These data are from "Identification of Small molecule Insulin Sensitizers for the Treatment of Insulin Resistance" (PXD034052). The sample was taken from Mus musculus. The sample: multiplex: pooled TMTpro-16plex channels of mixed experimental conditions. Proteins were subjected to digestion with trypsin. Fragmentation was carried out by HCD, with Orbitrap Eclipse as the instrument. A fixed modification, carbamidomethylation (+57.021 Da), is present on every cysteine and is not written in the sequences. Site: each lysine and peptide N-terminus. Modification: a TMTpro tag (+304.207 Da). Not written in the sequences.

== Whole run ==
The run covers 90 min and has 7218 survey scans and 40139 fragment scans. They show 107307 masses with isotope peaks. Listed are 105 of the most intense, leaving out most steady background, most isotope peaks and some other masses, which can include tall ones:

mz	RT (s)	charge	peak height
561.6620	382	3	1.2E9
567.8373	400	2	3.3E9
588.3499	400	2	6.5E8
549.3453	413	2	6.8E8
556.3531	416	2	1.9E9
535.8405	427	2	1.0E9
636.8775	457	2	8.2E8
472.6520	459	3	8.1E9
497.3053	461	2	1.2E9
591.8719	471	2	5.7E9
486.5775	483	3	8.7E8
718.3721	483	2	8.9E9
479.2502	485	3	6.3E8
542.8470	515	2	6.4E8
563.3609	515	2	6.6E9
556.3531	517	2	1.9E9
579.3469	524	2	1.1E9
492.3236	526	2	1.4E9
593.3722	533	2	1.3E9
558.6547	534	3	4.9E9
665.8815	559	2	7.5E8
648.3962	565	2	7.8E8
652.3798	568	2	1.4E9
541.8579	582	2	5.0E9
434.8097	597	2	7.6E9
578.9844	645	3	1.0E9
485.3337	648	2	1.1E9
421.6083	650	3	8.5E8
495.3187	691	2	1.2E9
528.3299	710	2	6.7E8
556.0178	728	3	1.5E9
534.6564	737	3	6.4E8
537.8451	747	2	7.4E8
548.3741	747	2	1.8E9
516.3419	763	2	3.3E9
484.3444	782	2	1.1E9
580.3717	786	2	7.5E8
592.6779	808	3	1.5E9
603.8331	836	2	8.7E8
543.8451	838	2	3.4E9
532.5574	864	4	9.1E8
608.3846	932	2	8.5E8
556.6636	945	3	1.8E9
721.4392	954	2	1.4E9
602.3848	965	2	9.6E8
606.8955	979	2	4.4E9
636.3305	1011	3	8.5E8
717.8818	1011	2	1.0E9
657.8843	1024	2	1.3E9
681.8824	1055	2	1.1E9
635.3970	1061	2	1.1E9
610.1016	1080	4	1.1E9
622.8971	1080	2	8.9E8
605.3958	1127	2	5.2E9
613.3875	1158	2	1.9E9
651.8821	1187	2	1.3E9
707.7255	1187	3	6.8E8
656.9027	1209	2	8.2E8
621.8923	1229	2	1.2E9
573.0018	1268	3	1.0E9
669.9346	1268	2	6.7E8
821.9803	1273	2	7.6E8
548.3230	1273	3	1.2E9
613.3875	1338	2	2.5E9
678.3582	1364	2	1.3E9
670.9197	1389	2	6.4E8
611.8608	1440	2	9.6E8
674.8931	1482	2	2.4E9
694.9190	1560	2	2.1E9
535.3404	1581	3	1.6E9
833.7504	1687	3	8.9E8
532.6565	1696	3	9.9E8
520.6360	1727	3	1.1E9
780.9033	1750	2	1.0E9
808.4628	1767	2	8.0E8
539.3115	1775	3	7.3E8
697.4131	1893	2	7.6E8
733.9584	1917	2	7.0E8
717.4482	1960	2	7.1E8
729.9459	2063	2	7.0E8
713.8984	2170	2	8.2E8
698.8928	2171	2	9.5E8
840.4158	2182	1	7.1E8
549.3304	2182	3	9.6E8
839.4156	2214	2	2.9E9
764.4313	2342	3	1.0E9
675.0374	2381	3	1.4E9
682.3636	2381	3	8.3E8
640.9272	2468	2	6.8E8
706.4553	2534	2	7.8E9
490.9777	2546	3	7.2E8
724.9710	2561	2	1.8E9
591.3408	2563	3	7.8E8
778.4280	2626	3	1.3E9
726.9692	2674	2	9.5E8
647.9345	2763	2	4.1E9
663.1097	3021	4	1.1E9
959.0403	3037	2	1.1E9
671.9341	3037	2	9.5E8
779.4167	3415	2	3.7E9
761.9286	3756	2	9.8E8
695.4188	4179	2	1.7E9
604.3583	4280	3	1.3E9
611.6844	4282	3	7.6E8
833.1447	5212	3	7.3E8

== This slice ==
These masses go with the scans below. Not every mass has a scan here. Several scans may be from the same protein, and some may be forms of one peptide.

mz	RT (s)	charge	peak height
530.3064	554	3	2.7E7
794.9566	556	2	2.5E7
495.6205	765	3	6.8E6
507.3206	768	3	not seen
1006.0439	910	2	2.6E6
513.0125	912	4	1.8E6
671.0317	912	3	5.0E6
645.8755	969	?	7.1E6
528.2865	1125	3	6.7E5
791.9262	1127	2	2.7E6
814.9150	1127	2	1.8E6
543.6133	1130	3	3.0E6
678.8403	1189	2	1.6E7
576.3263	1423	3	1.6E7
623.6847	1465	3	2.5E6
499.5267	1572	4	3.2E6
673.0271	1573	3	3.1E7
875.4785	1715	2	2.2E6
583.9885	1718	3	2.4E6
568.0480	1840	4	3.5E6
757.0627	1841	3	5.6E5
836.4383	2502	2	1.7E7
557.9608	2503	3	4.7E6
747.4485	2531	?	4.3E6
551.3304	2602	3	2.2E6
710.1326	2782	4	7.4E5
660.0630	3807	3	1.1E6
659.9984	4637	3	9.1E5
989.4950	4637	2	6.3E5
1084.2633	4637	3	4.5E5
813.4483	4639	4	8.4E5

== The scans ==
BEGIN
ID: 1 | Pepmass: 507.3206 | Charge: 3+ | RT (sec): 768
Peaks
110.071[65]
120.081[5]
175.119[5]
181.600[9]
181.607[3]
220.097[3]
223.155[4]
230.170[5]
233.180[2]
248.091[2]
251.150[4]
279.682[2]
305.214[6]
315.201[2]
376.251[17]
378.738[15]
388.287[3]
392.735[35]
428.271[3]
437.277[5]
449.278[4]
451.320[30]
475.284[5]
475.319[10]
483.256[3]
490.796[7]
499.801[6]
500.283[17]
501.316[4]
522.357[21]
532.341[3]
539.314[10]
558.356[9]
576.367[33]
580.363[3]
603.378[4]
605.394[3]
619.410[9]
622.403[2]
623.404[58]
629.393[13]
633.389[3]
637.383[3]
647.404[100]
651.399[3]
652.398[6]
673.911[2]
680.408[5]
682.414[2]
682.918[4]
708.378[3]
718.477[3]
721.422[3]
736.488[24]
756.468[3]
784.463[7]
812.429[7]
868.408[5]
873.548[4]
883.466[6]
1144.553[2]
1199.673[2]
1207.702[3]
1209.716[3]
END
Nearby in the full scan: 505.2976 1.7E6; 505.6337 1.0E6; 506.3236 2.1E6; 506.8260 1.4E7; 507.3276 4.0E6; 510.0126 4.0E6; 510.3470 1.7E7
Candidate: AVTAHLTAK - confident, 99%
Assignments:
imm(H)	110.07
internal HL-CO	223.16
internal HL	251.15
tag ion	305.21
b1	376.25
b5++	392.74
y5-H2O++	428.27
y5++	437.28
b6++	449.28
y1	451.32
b2	475.32
b7-H2O++	490.80
b7++	499.80
parent-H2O+++	501.32
y2	522.36
b3-H2O	558.36
b3	576.37
y3-H2O	605.39
a4	619.41
y3	623.40
b4-H2O	629.39
b4	647.40
y4-H2O	718.48
y4	736.49
a5	756.47
b5	784.46
y5	873.55

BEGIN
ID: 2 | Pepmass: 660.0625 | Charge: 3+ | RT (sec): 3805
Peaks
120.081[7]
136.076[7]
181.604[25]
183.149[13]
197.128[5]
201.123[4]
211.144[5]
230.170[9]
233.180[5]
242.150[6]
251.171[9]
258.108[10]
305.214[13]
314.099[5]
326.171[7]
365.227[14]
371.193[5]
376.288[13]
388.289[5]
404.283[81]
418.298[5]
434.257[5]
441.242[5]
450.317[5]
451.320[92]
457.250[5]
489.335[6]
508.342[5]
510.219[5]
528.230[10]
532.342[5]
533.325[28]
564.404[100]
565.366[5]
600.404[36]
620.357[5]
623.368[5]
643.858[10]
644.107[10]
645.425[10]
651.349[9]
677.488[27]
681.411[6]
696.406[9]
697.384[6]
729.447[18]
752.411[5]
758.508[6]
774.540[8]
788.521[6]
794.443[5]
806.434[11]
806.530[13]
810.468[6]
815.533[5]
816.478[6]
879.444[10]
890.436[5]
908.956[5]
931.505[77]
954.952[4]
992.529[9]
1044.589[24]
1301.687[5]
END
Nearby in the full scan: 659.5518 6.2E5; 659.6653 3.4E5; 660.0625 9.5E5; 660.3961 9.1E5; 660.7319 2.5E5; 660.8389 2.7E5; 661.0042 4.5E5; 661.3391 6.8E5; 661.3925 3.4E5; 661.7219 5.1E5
Candidate: VPVESDLQEIIK - confident, 99%
Assignments:
internal PV	197.13
internal LQ	242.15
internal QE	258.11
tag ion	305.21
internal PVE	326.17
internal LQE	371.19
a1	376.29
b1	404.28
y1	451.32
internal PVESD	528.23
y2	564.40
b3	600.40
y3	677.49
b4	729.45
y4-H2O	788.52
y4	806.53
b5	816.48
b6	931.51
b7	1044.59
b9	1301.69

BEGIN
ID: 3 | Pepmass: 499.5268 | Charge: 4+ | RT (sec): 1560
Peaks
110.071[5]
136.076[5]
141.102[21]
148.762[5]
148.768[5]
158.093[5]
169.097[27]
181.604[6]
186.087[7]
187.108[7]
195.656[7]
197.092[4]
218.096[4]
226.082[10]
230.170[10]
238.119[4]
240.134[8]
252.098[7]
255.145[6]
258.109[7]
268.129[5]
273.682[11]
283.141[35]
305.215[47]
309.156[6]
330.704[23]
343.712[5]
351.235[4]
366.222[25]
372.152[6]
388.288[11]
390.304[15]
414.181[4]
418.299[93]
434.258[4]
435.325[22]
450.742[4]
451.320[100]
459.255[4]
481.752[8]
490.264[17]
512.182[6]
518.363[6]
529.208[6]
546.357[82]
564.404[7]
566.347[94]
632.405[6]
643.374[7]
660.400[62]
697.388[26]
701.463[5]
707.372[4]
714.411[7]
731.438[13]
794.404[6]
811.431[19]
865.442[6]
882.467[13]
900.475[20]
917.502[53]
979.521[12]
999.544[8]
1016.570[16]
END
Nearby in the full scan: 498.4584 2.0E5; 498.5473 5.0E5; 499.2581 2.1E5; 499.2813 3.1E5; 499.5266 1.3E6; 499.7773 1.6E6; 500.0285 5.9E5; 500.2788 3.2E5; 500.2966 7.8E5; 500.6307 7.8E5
Candidate: LQNAADVPANMDK - confident, 99%
Assignments:
internal PA-CO	141.10
internal NA-CO	158.09
internal PA	169.10
internal NA	186.09
internal AAD	258.11
internal PAN	283.14
tag ion	305.22
internal NAAD	372.15
a1	390.30
internal PANM	414.18
b1	418.30
y1	451.32
y6-NH3++	481.75
y6++	490.26
a2	518.36
internal PANMD	529.21
b2	546.36
y2	566.35
a3	632.41
b3-NH3	643.37
b3	660.40
y3	697.39
b4-NH3	714.41
b4	731.44
y4-NH3	794.40
y4	811.43
y5-NH3	865.44
y5	882.47
b6-NH3	900.48
b6	917.50
y6	979.52
b7-NH3	999.54
b7	1016.57

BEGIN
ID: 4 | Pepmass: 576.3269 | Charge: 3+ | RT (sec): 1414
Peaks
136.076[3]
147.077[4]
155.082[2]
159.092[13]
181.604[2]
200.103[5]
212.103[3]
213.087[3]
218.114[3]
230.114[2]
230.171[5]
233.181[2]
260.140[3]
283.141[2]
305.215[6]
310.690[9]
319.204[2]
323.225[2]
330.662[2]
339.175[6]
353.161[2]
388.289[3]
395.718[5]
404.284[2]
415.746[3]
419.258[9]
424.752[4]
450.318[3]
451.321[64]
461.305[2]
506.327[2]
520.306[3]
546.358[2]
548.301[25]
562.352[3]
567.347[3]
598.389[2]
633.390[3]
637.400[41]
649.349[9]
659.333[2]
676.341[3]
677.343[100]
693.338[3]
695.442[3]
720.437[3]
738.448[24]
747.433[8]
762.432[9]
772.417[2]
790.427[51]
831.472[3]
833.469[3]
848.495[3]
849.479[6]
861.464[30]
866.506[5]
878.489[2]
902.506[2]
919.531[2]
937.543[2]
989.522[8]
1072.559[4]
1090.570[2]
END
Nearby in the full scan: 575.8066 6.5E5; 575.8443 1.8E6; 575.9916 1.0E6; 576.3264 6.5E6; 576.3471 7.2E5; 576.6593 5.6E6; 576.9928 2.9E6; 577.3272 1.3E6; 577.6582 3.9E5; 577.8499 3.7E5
Candidate: NEELAQTWK - confident, 99%
Assignments:
imm(W)	159.09
internal AQ	200.10
internal QT-H2O	212.10
internal QT	230.11
tag ion	305.22
y2-NH3++	310.69
y2++	319.20
b1	419.26
y4-H2O++	424.75
y1	451.32
a2	520.31
b2	548.30
y2	637.40
a3	649.35
b3-H2O	659.33
b3	677.34
y3-H2O	720.44
y3	738.45
a4	762.43
b4-H2O	772.42
b4	790.43
a5	833.47
y4-H2O	848.50
y4-NH3	849.48
b5	861.46
y4	866.51
y5-H2O	919.53
y5	937.54
b6	989.52
b7-H2O	1072.56
b7	1090.57

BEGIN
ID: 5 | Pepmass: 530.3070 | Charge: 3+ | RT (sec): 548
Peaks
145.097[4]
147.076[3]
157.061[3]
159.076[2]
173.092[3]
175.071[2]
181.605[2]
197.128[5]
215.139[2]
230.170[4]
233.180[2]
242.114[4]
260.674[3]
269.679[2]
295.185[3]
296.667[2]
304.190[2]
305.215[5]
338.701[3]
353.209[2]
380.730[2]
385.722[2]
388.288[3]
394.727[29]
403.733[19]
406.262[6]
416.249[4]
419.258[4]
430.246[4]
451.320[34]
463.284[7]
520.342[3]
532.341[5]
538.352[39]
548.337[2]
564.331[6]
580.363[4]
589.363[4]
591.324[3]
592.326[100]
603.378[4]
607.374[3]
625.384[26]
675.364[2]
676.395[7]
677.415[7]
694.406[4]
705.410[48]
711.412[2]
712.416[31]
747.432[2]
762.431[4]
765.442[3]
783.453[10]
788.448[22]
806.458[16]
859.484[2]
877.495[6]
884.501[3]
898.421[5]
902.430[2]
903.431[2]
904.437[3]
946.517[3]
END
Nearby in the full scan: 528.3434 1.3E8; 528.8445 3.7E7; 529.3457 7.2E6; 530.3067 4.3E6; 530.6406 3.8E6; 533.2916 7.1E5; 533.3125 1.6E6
Candidate: TGEITASSSK - confident, 99%
Assignments:
internal TA-CO	145.10
internal SS-CO	147.08
internal SS-H2O	157.06
internal AS	159.08
internal TA	173.09
internal SS	175.07
internal IT-H2O	197.13
internal IT	215.14
y2-H2O++	260.67
y2++	269.68
y3-H2O++	304.19
tag ion	305.22
b1	406.26
y1	451.32
b2	463.28
y2-H2O	520.34
y2	538.35
a3	564.33
b3	592.33
y3-H2O	607.37
y3	625.38
a4	677.42
y4-H2O	694.41
b4	705.41
y4	712.42
y5-H2O	765.44
y5	783.45
b5-H2O	788.45
b5	806.46
b6-H2O	859.48
b6	877.50
y6	884.50
b7-H2O	946.52

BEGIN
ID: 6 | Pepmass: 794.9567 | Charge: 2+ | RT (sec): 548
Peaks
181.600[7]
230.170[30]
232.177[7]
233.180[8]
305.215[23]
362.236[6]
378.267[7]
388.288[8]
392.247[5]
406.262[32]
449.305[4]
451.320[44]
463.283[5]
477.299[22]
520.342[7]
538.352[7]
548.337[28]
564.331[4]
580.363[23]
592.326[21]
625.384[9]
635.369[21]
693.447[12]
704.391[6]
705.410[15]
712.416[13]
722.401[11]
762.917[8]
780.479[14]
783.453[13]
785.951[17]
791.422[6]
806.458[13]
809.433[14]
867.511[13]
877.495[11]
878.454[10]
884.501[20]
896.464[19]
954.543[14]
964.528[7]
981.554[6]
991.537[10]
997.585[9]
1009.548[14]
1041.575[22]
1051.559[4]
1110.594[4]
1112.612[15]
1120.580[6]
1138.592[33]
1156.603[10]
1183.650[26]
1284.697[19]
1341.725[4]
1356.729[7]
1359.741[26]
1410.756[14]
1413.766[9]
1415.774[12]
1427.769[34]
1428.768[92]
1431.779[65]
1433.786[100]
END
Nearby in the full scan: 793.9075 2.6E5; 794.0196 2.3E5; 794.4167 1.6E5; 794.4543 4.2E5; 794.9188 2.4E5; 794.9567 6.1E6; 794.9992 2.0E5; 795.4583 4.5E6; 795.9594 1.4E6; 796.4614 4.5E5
The same neutral mass as scan 5, in a different charge state and at about the same time. Shared peaks include that scan's b5, b6, y1, y2, y3, y4, y5 and y6.
Candidate: TGEITASSSK - confident, 99%
Assignments:
tag ion	305.22
a1	378.27
b1	406.26
y1	451.32
b2	463.28
y2-H2O	520.34
y2	538.35
a3	564.33
b3	592.33
y3	625.38
b4	705.41
y4	712.42
y5	783.45
parent-H2O++	785.95
b5	806.46
b6	877.50
y6	884.50
b7	964.53
y7	997.59
b8	1051.56
a9	1110.59
b9-H2O	1120.58
b9	1138.59
y9	1183.65

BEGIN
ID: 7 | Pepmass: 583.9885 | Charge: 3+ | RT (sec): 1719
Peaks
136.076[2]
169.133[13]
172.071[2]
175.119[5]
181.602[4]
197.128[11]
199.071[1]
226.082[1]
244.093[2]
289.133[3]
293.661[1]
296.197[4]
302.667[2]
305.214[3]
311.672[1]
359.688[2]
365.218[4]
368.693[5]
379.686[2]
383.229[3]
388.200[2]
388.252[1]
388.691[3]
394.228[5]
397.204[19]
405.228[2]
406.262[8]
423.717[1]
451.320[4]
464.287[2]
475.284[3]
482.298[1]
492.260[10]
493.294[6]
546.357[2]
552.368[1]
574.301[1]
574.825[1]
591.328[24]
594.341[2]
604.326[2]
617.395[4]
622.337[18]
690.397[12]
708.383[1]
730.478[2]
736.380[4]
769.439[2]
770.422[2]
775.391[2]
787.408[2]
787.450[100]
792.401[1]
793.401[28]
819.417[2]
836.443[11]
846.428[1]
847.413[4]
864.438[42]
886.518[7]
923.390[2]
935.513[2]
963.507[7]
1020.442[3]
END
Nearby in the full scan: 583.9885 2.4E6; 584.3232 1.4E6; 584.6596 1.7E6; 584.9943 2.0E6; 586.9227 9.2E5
Candidate: TSENGAVPVVSVMR - confident, 99%
Assignments:
internal VP-CO	169.13
internal NG	172.07
y1	175.12
internal VP	197.13
internal EN-H2O	226.08
internal EN	244.09
y2-NH3	289.13
internal VPV	296.20
tag ion	305.21
internal PVVS	383.23
y3-NH3	388.20
y7++	394.23
y3	405.23
b1	406.26
b2-H2O	475.28
internal PVVSV	482.30
y4	492.26
b2	493.29
y5-NH3	574.30
y5	591.33
a3	594.34
b3-H2O	604.33
b3	622.34
y6	690.40
a4	708.38
b4	736.38
y7-H2O	769.44
y7-NH3	770.42
b5-H2O	775.39
y7	787.45
b5	793.40
a6	836.44
b6-H2O	846.43
b6-NH3	847.41
b6	864.44
y8	886.52
a7	935.51
b7	963.51

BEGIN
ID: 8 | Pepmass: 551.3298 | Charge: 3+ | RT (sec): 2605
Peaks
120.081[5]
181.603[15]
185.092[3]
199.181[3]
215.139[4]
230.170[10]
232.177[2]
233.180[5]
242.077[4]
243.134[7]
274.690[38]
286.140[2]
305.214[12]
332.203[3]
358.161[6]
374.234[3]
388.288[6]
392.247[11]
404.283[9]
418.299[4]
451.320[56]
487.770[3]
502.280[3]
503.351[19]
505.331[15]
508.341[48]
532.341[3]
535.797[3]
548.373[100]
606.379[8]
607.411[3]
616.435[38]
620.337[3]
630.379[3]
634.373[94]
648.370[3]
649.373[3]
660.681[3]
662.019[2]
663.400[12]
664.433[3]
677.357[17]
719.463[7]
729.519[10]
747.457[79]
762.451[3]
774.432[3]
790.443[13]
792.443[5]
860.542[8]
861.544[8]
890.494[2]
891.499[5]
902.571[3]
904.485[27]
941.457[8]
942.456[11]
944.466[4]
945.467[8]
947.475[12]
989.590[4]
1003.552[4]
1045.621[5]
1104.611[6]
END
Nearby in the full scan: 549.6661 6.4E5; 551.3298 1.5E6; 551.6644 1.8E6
Candidate: SLELLEDPK - confident, 99%
Assignments:
internal LE-CO	215.14
internal LE	243.13
y2++	274.69
tag ion	305.21
y3++	332.20
internal LED	358.16
b1	392.25
y1	451.32
b2	505.33
y2	548.37
a3	606.38
b3	634.37
y3	663.40
a4	719.46
b4	747.46
y4-H2O	774.43
y4	792.44
b5	860.54
b5 isotope	861.54
b6	989.59
b7	1104.61

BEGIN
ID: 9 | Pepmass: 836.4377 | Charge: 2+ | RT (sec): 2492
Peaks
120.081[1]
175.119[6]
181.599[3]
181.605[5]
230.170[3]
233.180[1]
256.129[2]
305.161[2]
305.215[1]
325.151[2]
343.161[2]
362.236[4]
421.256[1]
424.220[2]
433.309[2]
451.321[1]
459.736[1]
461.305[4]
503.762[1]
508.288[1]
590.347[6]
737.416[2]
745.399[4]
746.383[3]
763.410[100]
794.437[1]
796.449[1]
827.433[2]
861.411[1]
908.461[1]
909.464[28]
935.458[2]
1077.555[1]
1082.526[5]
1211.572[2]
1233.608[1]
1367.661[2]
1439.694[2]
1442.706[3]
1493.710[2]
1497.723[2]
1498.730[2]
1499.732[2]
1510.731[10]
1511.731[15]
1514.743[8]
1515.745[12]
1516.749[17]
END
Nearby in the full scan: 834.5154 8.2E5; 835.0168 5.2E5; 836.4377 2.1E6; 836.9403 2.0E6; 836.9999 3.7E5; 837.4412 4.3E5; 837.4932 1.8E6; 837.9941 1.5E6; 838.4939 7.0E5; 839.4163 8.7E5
Candidate: GVEFGDPASSVFR - confident, 99%
Assignments:
imm(F)	120.08
y1	175.12
internal PAS	256.13
y2-NH3	305.16
tag ion	305.22
internal PASS	343.16
b1	362.24
y3	421.26
a2	433.31
b2	461.31
y4	508.29
b3	590.35
b4	737.42
y7-H2O	745.40
y7-NH3	746.38
y7	763.41
b5	794.44
parent-H2O++	827.43
y8-NH3	861.41
b6	909.46
y9	935.46
b8	1077.56
y10	1082.53
y11	1211.57
b10-H2O	1233.61

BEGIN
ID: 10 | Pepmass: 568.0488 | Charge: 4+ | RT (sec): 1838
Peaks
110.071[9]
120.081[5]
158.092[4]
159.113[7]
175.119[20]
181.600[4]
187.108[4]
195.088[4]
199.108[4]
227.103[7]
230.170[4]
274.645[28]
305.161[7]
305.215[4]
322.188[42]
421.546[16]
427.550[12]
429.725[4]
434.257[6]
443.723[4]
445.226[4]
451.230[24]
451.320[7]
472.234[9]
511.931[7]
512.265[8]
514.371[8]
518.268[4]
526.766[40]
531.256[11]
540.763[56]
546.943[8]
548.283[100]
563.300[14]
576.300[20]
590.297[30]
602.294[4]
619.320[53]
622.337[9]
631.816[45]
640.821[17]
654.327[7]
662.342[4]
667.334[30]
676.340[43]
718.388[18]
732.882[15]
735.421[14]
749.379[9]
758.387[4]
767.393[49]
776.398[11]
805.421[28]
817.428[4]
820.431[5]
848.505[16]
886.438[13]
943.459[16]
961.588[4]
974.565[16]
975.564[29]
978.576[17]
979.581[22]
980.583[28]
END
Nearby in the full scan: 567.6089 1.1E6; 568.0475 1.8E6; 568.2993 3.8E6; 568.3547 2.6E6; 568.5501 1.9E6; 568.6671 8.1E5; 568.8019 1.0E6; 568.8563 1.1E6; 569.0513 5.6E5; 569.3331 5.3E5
Candidate: EEWHGHVTALSVAPEFR - confident, 99%
Assignments:
imm(H)	110.07
imm(F)	120.08
y1-NH3	158.09
internal SV-CO	159.11
y1	175.12
internal SV	187.11
internal HG	195.09
internal PE-CO	199.11
internal PE	227.10
y4++	274.65
y2-NH3	305.16
tag ion	305.22
y2	322.19
b8+++	427.55
b1	434.26
b4++	443.72
y3	451.23
b5++	472.23
y4-NH3	531.26
b6++	540.76
y4	548.28
b2	563.30
b7++	590.30
y5-NH3	602.29
y5	619.32
b8-H2O++	631.82
b8++	640.82
b9-H2O++	667.33
b9++	676.34
y6	718.39
b10++	732.88
b3	749.38
b11-H2O++	767.39
b11++	776.40
y7	805.42
b4	886.44
b5	943.46

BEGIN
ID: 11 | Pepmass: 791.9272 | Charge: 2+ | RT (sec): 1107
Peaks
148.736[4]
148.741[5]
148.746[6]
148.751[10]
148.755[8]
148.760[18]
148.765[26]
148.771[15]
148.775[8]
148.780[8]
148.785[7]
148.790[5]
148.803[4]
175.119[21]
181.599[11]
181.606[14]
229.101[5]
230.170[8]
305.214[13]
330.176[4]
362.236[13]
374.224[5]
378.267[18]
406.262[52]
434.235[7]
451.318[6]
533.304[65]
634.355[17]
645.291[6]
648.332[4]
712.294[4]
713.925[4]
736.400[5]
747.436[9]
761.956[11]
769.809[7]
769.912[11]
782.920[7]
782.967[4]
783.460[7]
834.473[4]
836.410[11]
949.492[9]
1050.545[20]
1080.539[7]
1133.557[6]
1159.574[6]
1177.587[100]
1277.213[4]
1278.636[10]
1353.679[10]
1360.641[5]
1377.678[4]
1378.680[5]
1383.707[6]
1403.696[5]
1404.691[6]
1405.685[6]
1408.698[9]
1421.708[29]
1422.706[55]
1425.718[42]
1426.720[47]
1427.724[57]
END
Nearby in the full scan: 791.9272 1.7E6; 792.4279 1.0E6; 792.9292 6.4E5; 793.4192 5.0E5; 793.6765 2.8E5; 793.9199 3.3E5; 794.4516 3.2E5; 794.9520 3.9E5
Candidate: TPMLSTDVSTAR - confident, 99%
Assignments:
y1	175.12
tag ion	305.21
y3-NH3	330.18
a1	378.27
b1	406.26
y4	434.24
y5	533.30
b3	634.36
internal PMLSTD	645.29
y6	648.33
b4	747.44
parent-H2O++	782.92
b5	834.47
y8	836.41
y9	949.49
b7	1050.55
y10	1080.54
y11-H2O	1159.57
y11	1177.59

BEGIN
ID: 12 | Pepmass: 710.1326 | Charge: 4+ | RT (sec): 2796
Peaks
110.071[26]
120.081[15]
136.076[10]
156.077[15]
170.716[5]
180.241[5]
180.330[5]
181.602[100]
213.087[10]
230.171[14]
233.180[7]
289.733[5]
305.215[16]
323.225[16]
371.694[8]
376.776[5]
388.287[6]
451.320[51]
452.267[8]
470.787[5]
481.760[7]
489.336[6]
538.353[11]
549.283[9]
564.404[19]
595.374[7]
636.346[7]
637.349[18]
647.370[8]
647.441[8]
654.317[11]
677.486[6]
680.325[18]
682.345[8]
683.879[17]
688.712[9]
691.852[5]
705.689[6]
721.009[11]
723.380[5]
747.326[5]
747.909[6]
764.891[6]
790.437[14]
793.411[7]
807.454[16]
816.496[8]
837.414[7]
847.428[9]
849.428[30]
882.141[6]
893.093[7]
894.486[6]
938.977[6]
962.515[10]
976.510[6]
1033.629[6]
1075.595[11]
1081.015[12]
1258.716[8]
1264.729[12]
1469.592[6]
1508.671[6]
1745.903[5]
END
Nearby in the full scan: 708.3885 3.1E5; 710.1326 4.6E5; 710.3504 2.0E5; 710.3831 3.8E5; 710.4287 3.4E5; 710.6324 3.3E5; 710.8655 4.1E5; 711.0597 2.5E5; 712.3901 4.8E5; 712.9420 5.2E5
Candidate: GSTSPDLLMHQGPPDTAEIIK plus a sodium ion in place of a proton (+21.982 Da), site not determined - probable, 90%
Assignments:
imm(H)	110.07
tag ion	305.22
y1	451.32
y2	564.40
b4	637.35
y3	677.49
y10++	683.88
y11++	747.91
b12++	764.89
b6	849.43
b7	962.52
b8	1075.60
b18++	1081.02

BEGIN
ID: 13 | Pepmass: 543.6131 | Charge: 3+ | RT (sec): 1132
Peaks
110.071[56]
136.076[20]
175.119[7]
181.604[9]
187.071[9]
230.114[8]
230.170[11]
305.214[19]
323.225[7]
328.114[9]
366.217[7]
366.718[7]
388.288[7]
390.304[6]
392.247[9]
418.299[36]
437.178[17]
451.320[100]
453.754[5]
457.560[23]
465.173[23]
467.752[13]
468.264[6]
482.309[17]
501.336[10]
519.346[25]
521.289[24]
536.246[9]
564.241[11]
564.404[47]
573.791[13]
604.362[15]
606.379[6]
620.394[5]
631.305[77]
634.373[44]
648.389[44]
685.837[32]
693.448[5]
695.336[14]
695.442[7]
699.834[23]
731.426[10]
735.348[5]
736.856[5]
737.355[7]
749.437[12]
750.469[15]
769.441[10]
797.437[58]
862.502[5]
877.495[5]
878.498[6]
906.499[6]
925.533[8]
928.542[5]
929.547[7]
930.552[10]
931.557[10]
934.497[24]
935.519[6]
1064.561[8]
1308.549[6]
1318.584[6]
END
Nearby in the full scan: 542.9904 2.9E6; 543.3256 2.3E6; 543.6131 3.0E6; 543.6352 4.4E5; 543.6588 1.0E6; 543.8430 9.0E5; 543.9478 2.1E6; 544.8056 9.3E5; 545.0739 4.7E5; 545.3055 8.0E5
Candidate: SELYHPDDHVL - confident, 99%
Assignments:
imm(H)	110.07
imm(Y)	136.08
tag ion	305.21
internal PDD	328.11
b1	392.25
internal HPDD	465.17
b5++	467.75
b2	521.29
internal PDDHV	564.24
b7++	573.79
a3	606.38
b8++	631.31
b3	634.37
y6	695.34
b9++	699.83
a4	769.44
b4	797.44
a5	906.50
b5	934.50

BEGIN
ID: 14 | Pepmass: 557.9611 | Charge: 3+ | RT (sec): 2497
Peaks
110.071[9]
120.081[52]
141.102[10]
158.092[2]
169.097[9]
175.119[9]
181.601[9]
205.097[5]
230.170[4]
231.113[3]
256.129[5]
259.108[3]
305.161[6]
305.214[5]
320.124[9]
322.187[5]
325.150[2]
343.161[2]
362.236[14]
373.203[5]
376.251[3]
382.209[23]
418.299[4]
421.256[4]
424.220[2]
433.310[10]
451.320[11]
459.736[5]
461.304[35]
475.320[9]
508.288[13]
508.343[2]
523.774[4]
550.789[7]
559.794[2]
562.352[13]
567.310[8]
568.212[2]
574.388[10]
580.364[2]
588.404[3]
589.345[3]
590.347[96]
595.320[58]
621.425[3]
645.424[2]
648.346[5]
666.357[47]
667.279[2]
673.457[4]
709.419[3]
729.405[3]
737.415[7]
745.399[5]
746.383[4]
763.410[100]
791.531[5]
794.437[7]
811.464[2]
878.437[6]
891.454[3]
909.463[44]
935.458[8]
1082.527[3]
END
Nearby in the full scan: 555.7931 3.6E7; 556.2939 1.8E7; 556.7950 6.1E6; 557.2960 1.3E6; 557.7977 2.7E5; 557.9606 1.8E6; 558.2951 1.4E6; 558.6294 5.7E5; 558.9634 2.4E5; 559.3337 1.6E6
The same neutral mass as scan 9, in a different charge state and at about the same time. The peaks in common include scan 9's b5, b6, y1, y3, y4, y7, y9 and y10.
Candidate: GVEFGDPASSVFR - confident, 99%
Assignments:
imm(F)	120.08
internal PA-CO	141.10
y1-NH3	158.09
internal PA	169.10
y1	175.12
internal FG	205.10
internal PAS	256.13
y2-NH3	305.16
tag ion	305.21
internal FGD	320.12
y2	322.19
internal PASS	343.16
b1	362.24
y7-H2O++	373.20
y7++	382.21
y3	421.26
a2	433.31
b2	461.30
y4	508.29
a3	562.35
b3	590.35
y5	595.32
y6-H2O	648.35
y6	666.36
a4	709.42
b4	737.42
y7-H2O	745.40
y7-NH3	746.38
y7	763.41
b5	794.44
y8	878.44
b6-H2O	891.45
b6	909.46
y9	935.46
y10	1082.53

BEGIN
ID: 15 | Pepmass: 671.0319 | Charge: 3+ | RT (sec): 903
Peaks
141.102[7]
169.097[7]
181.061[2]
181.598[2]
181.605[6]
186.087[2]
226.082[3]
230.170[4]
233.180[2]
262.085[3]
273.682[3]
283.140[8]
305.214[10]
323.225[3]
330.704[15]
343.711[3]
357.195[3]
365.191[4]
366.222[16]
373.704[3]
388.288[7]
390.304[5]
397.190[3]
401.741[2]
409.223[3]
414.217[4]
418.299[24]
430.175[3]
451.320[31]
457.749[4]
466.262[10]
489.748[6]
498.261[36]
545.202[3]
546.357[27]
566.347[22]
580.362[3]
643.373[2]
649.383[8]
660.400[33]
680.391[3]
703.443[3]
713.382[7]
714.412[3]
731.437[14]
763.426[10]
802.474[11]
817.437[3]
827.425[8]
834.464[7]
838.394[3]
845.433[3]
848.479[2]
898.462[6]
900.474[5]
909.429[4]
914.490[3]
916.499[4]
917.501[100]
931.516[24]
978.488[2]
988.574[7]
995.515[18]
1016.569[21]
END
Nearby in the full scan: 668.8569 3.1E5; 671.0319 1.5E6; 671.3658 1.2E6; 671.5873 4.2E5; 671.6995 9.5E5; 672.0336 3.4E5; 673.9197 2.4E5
Compared with scan 3, the neutral mass is about 16.00 Da heavier. The peaks in common include scan 3's b1, b2, b3, b4, b6, b7, y1 and y2. Shifted by that mass, divided by the ion's charge: that scan's y3 to 713.38, y4 to 827.43, y5 to 898.46, y6 to 995.52, y6++ to 498.26.
Candidate: LQNAADVPANM[+15.9949]DK - confident, 99%
Assignments:
internal PA-CO	141.10
internal PA	169.10
internal NA	186.09
internal NM[+15.9949]	262.09
internal PAN	283.14
tag ion	305.21
y3++	357.20
a1	390.30
y4++	414.22
b1	418.30
internal PANM[+15.9949]	430.18
y1	451.32
y6-CH4SO++	466.26
y6-NH3++	489.75
y6++	498.26
internal PANM[+15.9949]D	545.20
b2	546.36
y2	566.35
b3-NH3	643.37
y3-CH4SO	649.38
b3	660.40
a4	703.44
y3	713.38
b4-NH3	714.41
b4	731.44
y4-CH4SO	763.43
b5	802.47
y4	827.43
y5-CH4SO	834.46
y5	898.46
b6-NH3	900.47
b6	917.50
y6-CH4SO	931.52
y6-NH3	978.49
a7	988.57
y6	995.52
b7	1016.57

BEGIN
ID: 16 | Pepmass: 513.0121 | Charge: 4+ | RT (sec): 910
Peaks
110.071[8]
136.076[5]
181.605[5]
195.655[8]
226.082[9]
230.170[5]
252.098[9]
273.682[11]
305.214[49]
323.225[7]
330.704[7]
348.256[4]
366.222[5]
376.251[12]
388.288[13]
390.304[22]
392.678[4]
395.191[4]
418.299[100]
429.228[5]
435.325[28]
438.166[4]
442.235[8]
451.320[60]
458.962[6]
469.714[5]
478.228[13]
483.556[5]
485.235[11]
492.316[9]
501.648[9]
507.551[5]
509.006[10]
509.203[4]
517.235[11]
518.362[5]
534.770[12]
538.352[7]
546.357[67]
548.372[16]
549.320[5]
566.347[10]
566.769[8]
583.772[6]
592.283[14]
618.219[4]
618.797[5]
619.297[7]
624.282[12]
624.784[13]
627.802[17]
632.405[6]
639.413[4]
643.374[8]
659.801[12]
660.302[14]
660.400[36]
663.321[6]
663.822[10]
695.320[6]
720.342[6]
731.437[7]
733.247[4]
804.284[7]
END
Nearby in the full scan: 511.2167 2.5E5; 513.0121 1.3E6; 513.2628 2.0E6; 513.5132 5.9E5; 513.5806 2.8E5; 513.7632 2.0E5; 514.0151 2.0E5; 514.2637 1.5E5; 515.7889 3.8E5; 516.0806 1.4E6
Candidate: no reliable match

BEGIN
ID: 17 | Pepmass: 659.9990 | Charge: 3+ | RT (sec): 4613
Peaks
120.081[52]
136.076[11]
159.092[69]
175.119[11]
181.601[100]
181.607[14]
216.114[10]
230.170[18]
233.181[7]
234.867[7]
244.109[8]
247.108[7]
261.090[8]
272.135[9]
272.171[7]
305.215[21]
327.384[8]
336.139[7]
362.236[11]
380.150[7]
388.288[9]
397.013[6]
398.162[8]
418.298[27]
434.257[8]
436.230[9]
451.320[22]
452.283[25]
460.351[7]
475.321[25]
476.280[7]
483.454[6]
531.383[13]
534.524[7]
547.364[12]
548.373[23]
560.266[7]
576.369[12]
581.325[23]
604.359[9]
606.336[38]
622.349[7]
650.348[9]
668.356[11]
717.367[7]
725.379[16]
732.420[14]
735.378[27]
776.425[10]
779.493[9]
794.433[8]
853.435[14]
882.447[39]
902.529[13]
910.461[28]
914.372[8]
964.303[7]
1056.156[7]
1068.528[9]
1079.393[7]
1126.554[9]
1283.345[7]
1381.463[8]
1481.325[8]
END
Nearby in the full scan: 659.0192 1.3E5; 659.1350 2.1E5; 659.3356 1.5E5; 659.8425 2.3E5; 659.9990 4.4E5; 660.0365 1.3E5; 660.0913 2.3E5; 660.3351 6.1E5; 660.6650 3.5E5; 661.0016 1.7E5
Candidate: FESGQGWFEGLFNR - confident, 99%
Assignments:
imm(F)	120.08
imm(W)	159.09
y1	175.12
internal GW-CO	216.11
internal GW	244.11
y2-NH3	272.14
tag ion	305.22
y3	436.23
b1	452.28
b2	581.33
y5	606.34
b3-H2O	650.35
b3	668.36
y6-H2O	717.37
b4	725.38
y6	735.38
b5	853.44
y7	882.45
b6	910.46
y8	1068.53

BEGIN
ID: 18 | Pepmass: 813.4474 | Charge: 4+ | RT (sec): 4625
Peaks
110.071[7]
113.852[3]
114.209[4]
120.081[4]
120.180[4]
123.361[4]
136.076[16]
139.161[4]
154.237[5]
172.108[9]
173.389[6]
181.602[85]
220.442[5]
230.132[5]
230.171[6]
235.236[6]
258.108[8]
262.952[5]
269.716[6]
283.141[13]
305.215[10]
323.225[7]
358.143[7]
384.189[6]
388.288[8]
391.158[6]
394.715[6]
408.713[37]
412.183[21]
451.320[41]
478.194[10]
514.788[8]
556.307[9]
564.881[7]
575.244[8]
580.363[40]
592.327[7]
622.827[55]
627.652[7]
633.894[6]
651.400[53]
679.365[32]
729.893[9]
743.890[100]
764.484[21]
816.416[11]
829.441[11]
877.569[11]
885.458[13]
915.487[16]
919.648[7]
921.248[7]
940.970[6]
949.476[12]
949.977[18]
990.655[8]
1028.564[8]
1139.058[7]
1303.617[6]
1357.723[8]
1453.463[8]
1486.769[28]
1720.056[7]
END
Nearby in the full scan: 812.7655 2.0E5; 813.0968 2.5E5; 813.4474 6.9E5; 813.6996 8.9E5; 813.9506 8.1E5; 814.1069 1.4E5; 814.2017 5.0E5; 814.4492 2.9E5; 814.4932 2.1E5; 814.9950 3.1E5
Candidate: DATSHVLTDLEPGQEYTVLLIAEK - confident, 99%
Assignments:
imm(H)	110.07
imm(Y)	136.08
internal QE	258.11
internal PGQ	283.14
tag ion	305.22
b5++	408.71
internal EPGQ	412.18
y1	451.32
internal GQEY	478.19
b7++	514.79
b8-H2O++	556.31
internal PGQEY	575.24
y2	580.36
b3	592.33
b9++	622.83
y3	651.40
b4	679.37
b11++	743.89
y4	764.48
b5	816.42
y5	877.57
b6	915.49
b15-NH3++	940.97
b15++	949.48
b15++ isotope	949.98
y6	990.66
b7	1028.56
b10	1357.72
b11	1486.77

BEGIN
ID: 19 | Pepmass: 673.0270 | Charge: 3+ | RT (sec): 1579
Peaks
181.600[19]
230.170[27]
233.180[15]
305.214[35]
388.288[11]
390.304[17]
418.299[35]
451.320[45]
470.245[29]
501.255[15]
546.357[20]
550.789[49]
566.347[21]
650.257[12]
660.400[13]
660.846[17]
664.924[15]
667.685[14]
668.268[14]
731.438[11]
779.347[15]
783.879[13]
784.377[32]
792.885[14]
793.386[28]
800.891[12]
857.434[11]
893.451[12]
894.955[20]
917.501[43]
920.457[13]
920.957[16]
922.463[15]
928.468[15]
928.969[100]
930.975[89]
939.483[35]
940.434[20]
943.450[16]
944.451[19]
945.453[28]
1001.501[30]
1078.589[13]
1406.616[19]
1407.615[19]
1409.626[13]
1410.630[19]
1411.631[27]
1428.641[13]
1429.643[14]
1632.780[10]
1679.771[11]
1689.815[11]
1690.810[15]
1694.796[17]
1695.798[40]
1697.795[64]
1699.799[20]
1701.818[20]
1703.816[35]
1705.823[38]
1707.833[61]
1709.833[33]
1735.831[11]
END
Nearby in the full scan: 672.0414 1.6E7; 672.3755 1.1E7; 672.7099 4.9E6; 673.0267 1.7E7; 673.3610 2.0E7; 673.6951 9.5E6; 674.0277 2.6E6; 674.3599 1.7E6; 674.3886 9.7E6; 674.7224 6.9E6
Candidate: no confident match

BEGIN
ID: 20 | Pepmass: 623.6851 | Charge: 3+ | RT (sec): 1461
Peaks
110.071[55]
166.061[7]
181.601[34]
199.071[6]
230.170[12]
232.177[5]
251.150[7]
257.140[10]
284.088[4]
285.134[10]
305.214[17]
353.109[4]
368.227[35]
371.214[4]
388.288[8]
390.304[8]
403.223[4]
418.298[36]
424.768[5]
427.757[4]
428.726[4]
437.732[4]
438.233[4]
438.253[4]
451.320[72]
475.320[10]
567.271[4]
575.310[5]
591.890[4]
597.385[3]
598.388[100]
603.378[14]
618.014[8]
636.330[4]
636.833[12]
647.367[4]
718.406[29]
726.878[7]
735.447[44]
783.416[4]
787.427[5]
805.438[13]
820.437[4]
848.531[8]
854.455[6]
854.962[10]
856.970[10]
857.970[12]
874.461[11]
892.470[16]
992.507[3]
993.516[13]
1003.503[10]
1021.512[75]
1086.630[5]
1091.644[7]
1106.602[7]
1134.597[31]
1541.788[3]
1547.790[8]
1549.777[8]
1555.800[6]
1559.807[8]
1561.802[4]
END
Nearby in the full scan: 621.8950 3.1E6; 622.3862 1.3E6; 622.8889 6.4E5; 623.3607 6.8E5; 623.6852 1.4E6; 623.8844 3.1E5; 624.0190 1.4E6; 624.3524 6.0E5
Candidate: IGQDSSEIHFK - confident, 99%
Assignments:
imm(H)	110.07
internal IH	251.15
internal HF-CO	257.14
internal HF	285.13
tag ion	305.21
y3++	368.23
a1	390.30
b1	418.30
y4++	424.77
y1	451.32
b2	475.32
y2	598.39
b3	603.38
parent-NH3+++	618.01
b9++	636.33
b4	718.41
y3	735.45
b5-H2O	787.43
b5	805.44
y4	848.53
b6-H2O	874.46
b6	892.47
a7	993.52
b7-H2O	1003.50
b7	1021.51
a8	1106.60
b8	1134.60

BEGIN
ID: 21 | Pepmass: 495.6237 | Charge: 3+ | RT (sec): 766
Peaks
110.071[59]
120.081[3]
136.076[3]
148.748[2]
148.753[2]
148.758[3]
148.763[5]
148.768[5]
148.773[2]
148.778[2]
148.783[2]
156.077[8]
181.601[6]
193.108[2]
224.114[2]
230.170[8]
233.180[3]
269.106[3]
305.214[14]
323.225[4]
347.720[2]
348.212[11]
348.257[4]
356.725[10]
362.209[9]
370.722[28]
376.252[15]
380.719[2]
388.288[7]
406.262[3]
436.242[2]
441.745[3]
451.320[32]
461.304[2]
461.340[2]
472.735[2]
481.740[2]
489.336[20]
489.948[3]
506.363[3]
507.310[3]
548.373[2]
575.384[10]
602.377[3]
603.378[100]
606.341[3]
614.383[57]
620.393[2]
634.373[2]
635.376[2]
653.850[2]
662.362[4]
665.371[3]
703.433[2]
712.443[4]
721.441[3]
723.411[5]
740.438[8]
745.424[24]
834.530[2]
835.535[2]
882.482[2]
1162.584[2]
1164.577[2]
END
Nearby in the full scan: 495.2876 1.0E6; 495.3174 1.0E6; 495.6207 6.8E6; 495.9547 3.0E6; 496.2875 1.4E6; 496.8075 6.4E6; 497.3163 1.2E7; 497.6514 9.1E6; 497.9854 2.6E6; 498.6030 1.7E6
Candidate: ALNHMYK - confident, 99%
Assignments:
imm(H)	110.07
imm(Y)	136.08
internal HM	269.11
tag ion	305.21
a1	348.26
b4-NH3++	362.21
b4++	370.72
b1	376.25
b5++	436.24
y4++	441.75
y1	451.32
a2	461.34
b2	489.34
parent-NH3+++	489.95
a3	575.38
b3	603.38
y2	614.38
a4	712.44
b4-NH3	723.41
b4	740.44
y3	745.42
y4	882.48

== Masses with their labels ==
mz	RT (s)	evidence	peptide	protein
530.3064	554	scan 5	TGEITASSSK	Nploc4
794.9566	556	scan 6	TGEITASSSK	Nploc4
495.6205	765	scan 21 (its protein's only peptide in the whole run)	ALNHMYK	Gins2 (rests on one peptide)
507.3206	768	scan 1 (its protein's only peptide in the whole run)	AVTAHLTAK	Uggt2 (rests on one peptide)
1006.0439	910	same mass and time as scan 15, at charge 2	LQNAADVPANM[+15.9949]DK	Nt5c2
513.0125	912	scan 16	no label	-
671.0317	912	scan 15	LQNAADVPANM[+15.9949]DK	Nt5c2
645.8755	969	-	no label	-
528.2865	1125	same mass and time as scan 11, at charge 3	TPMLSTDVSTAR	Tnc
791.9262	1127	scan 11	TPMLSTDVSTAR	Tnc
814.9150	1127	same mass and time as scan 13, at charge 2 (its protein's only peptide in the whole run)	SELYHPDDHVL	Eif2b2 (rests on one peptide)
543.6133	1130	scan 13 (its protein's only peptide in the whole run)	SELYHPDDHVL	Eif2b2 (rests on one peptide)
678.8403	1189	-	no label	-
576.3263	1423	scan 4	NEELAQTWK	Nploc4
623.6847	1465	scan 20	IGQDSSEIHFK	Sumo1
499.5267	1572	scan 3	LQNAADVPANMDK	Nt5c2
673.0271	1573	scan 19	no label	-
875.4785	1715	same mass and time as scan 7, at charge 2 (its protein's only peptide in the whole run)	TSENGAVPVVSVMR	Exosc1 (rests on one peptide)
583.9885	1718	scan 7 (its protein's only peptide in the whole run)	TSENGAVPVVSVMR	Exosc1 (rests on one peptide)
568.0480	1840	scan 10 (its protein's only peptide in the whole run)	EEWHGHVTALSVAPEFR	Naa20 (rests on one peptide)
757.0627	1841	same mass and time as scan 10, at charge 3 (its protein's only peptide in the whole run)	EEWHGHVTALSVAPEFR	Naa20 (rests on one peptide)
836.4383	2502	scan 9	GVEFGDPASSVFR	Pde12
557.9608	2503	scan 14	GVEFGDPASSVFR	Pde12
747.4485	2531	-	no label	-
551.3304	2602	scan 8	SLELLEDPK	Nploc4
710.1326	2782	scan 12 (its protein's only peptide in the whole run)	GSTSPDLLMHQGPPDTAEIIK and a sodium ion in place of a proton (+21.982 Da), position not fixed by the fragments	Kgd4 (rests on one peptide)
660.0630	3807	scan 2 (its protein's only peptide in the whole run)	VPVESDLQEIIK	Stk3 (or a close relative) (rests on one peptide)
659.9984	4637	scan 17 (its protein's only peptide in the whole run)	FESGQGWFEGLFNR	MLV-related proviral Env polyprotein (P10404) (or a close relative) (rests on one peptide)
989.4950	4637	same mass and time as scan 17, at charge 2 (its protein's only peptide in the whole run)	FESGQGWFEGLFNR	MLV-related proviral Env polyprotein (P10404) (or a close relative) (rests on one peptide)
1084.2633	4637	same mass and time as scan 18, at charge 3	DATSHVLTDLEPGQEYTVLLIAEK	Tnc
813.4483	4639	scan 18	DATSHVLTDLEPGQEYTVLLIAEK	Tnc

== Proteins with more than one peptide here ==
- Scans 4, 5, 6 and 8: 3 peptides of Nuclear protein localization protein 4 homolog (Nploc4, P60670). These scans cover residues 53-62, 284-292 and 536-544 of its 608 residues.
- Scans 11 and 18: 2 peptides of Tenascin (Tnc, Q80YX1). These scans cover residues 1034-1057 and 1335-1346 of its 2110 residues.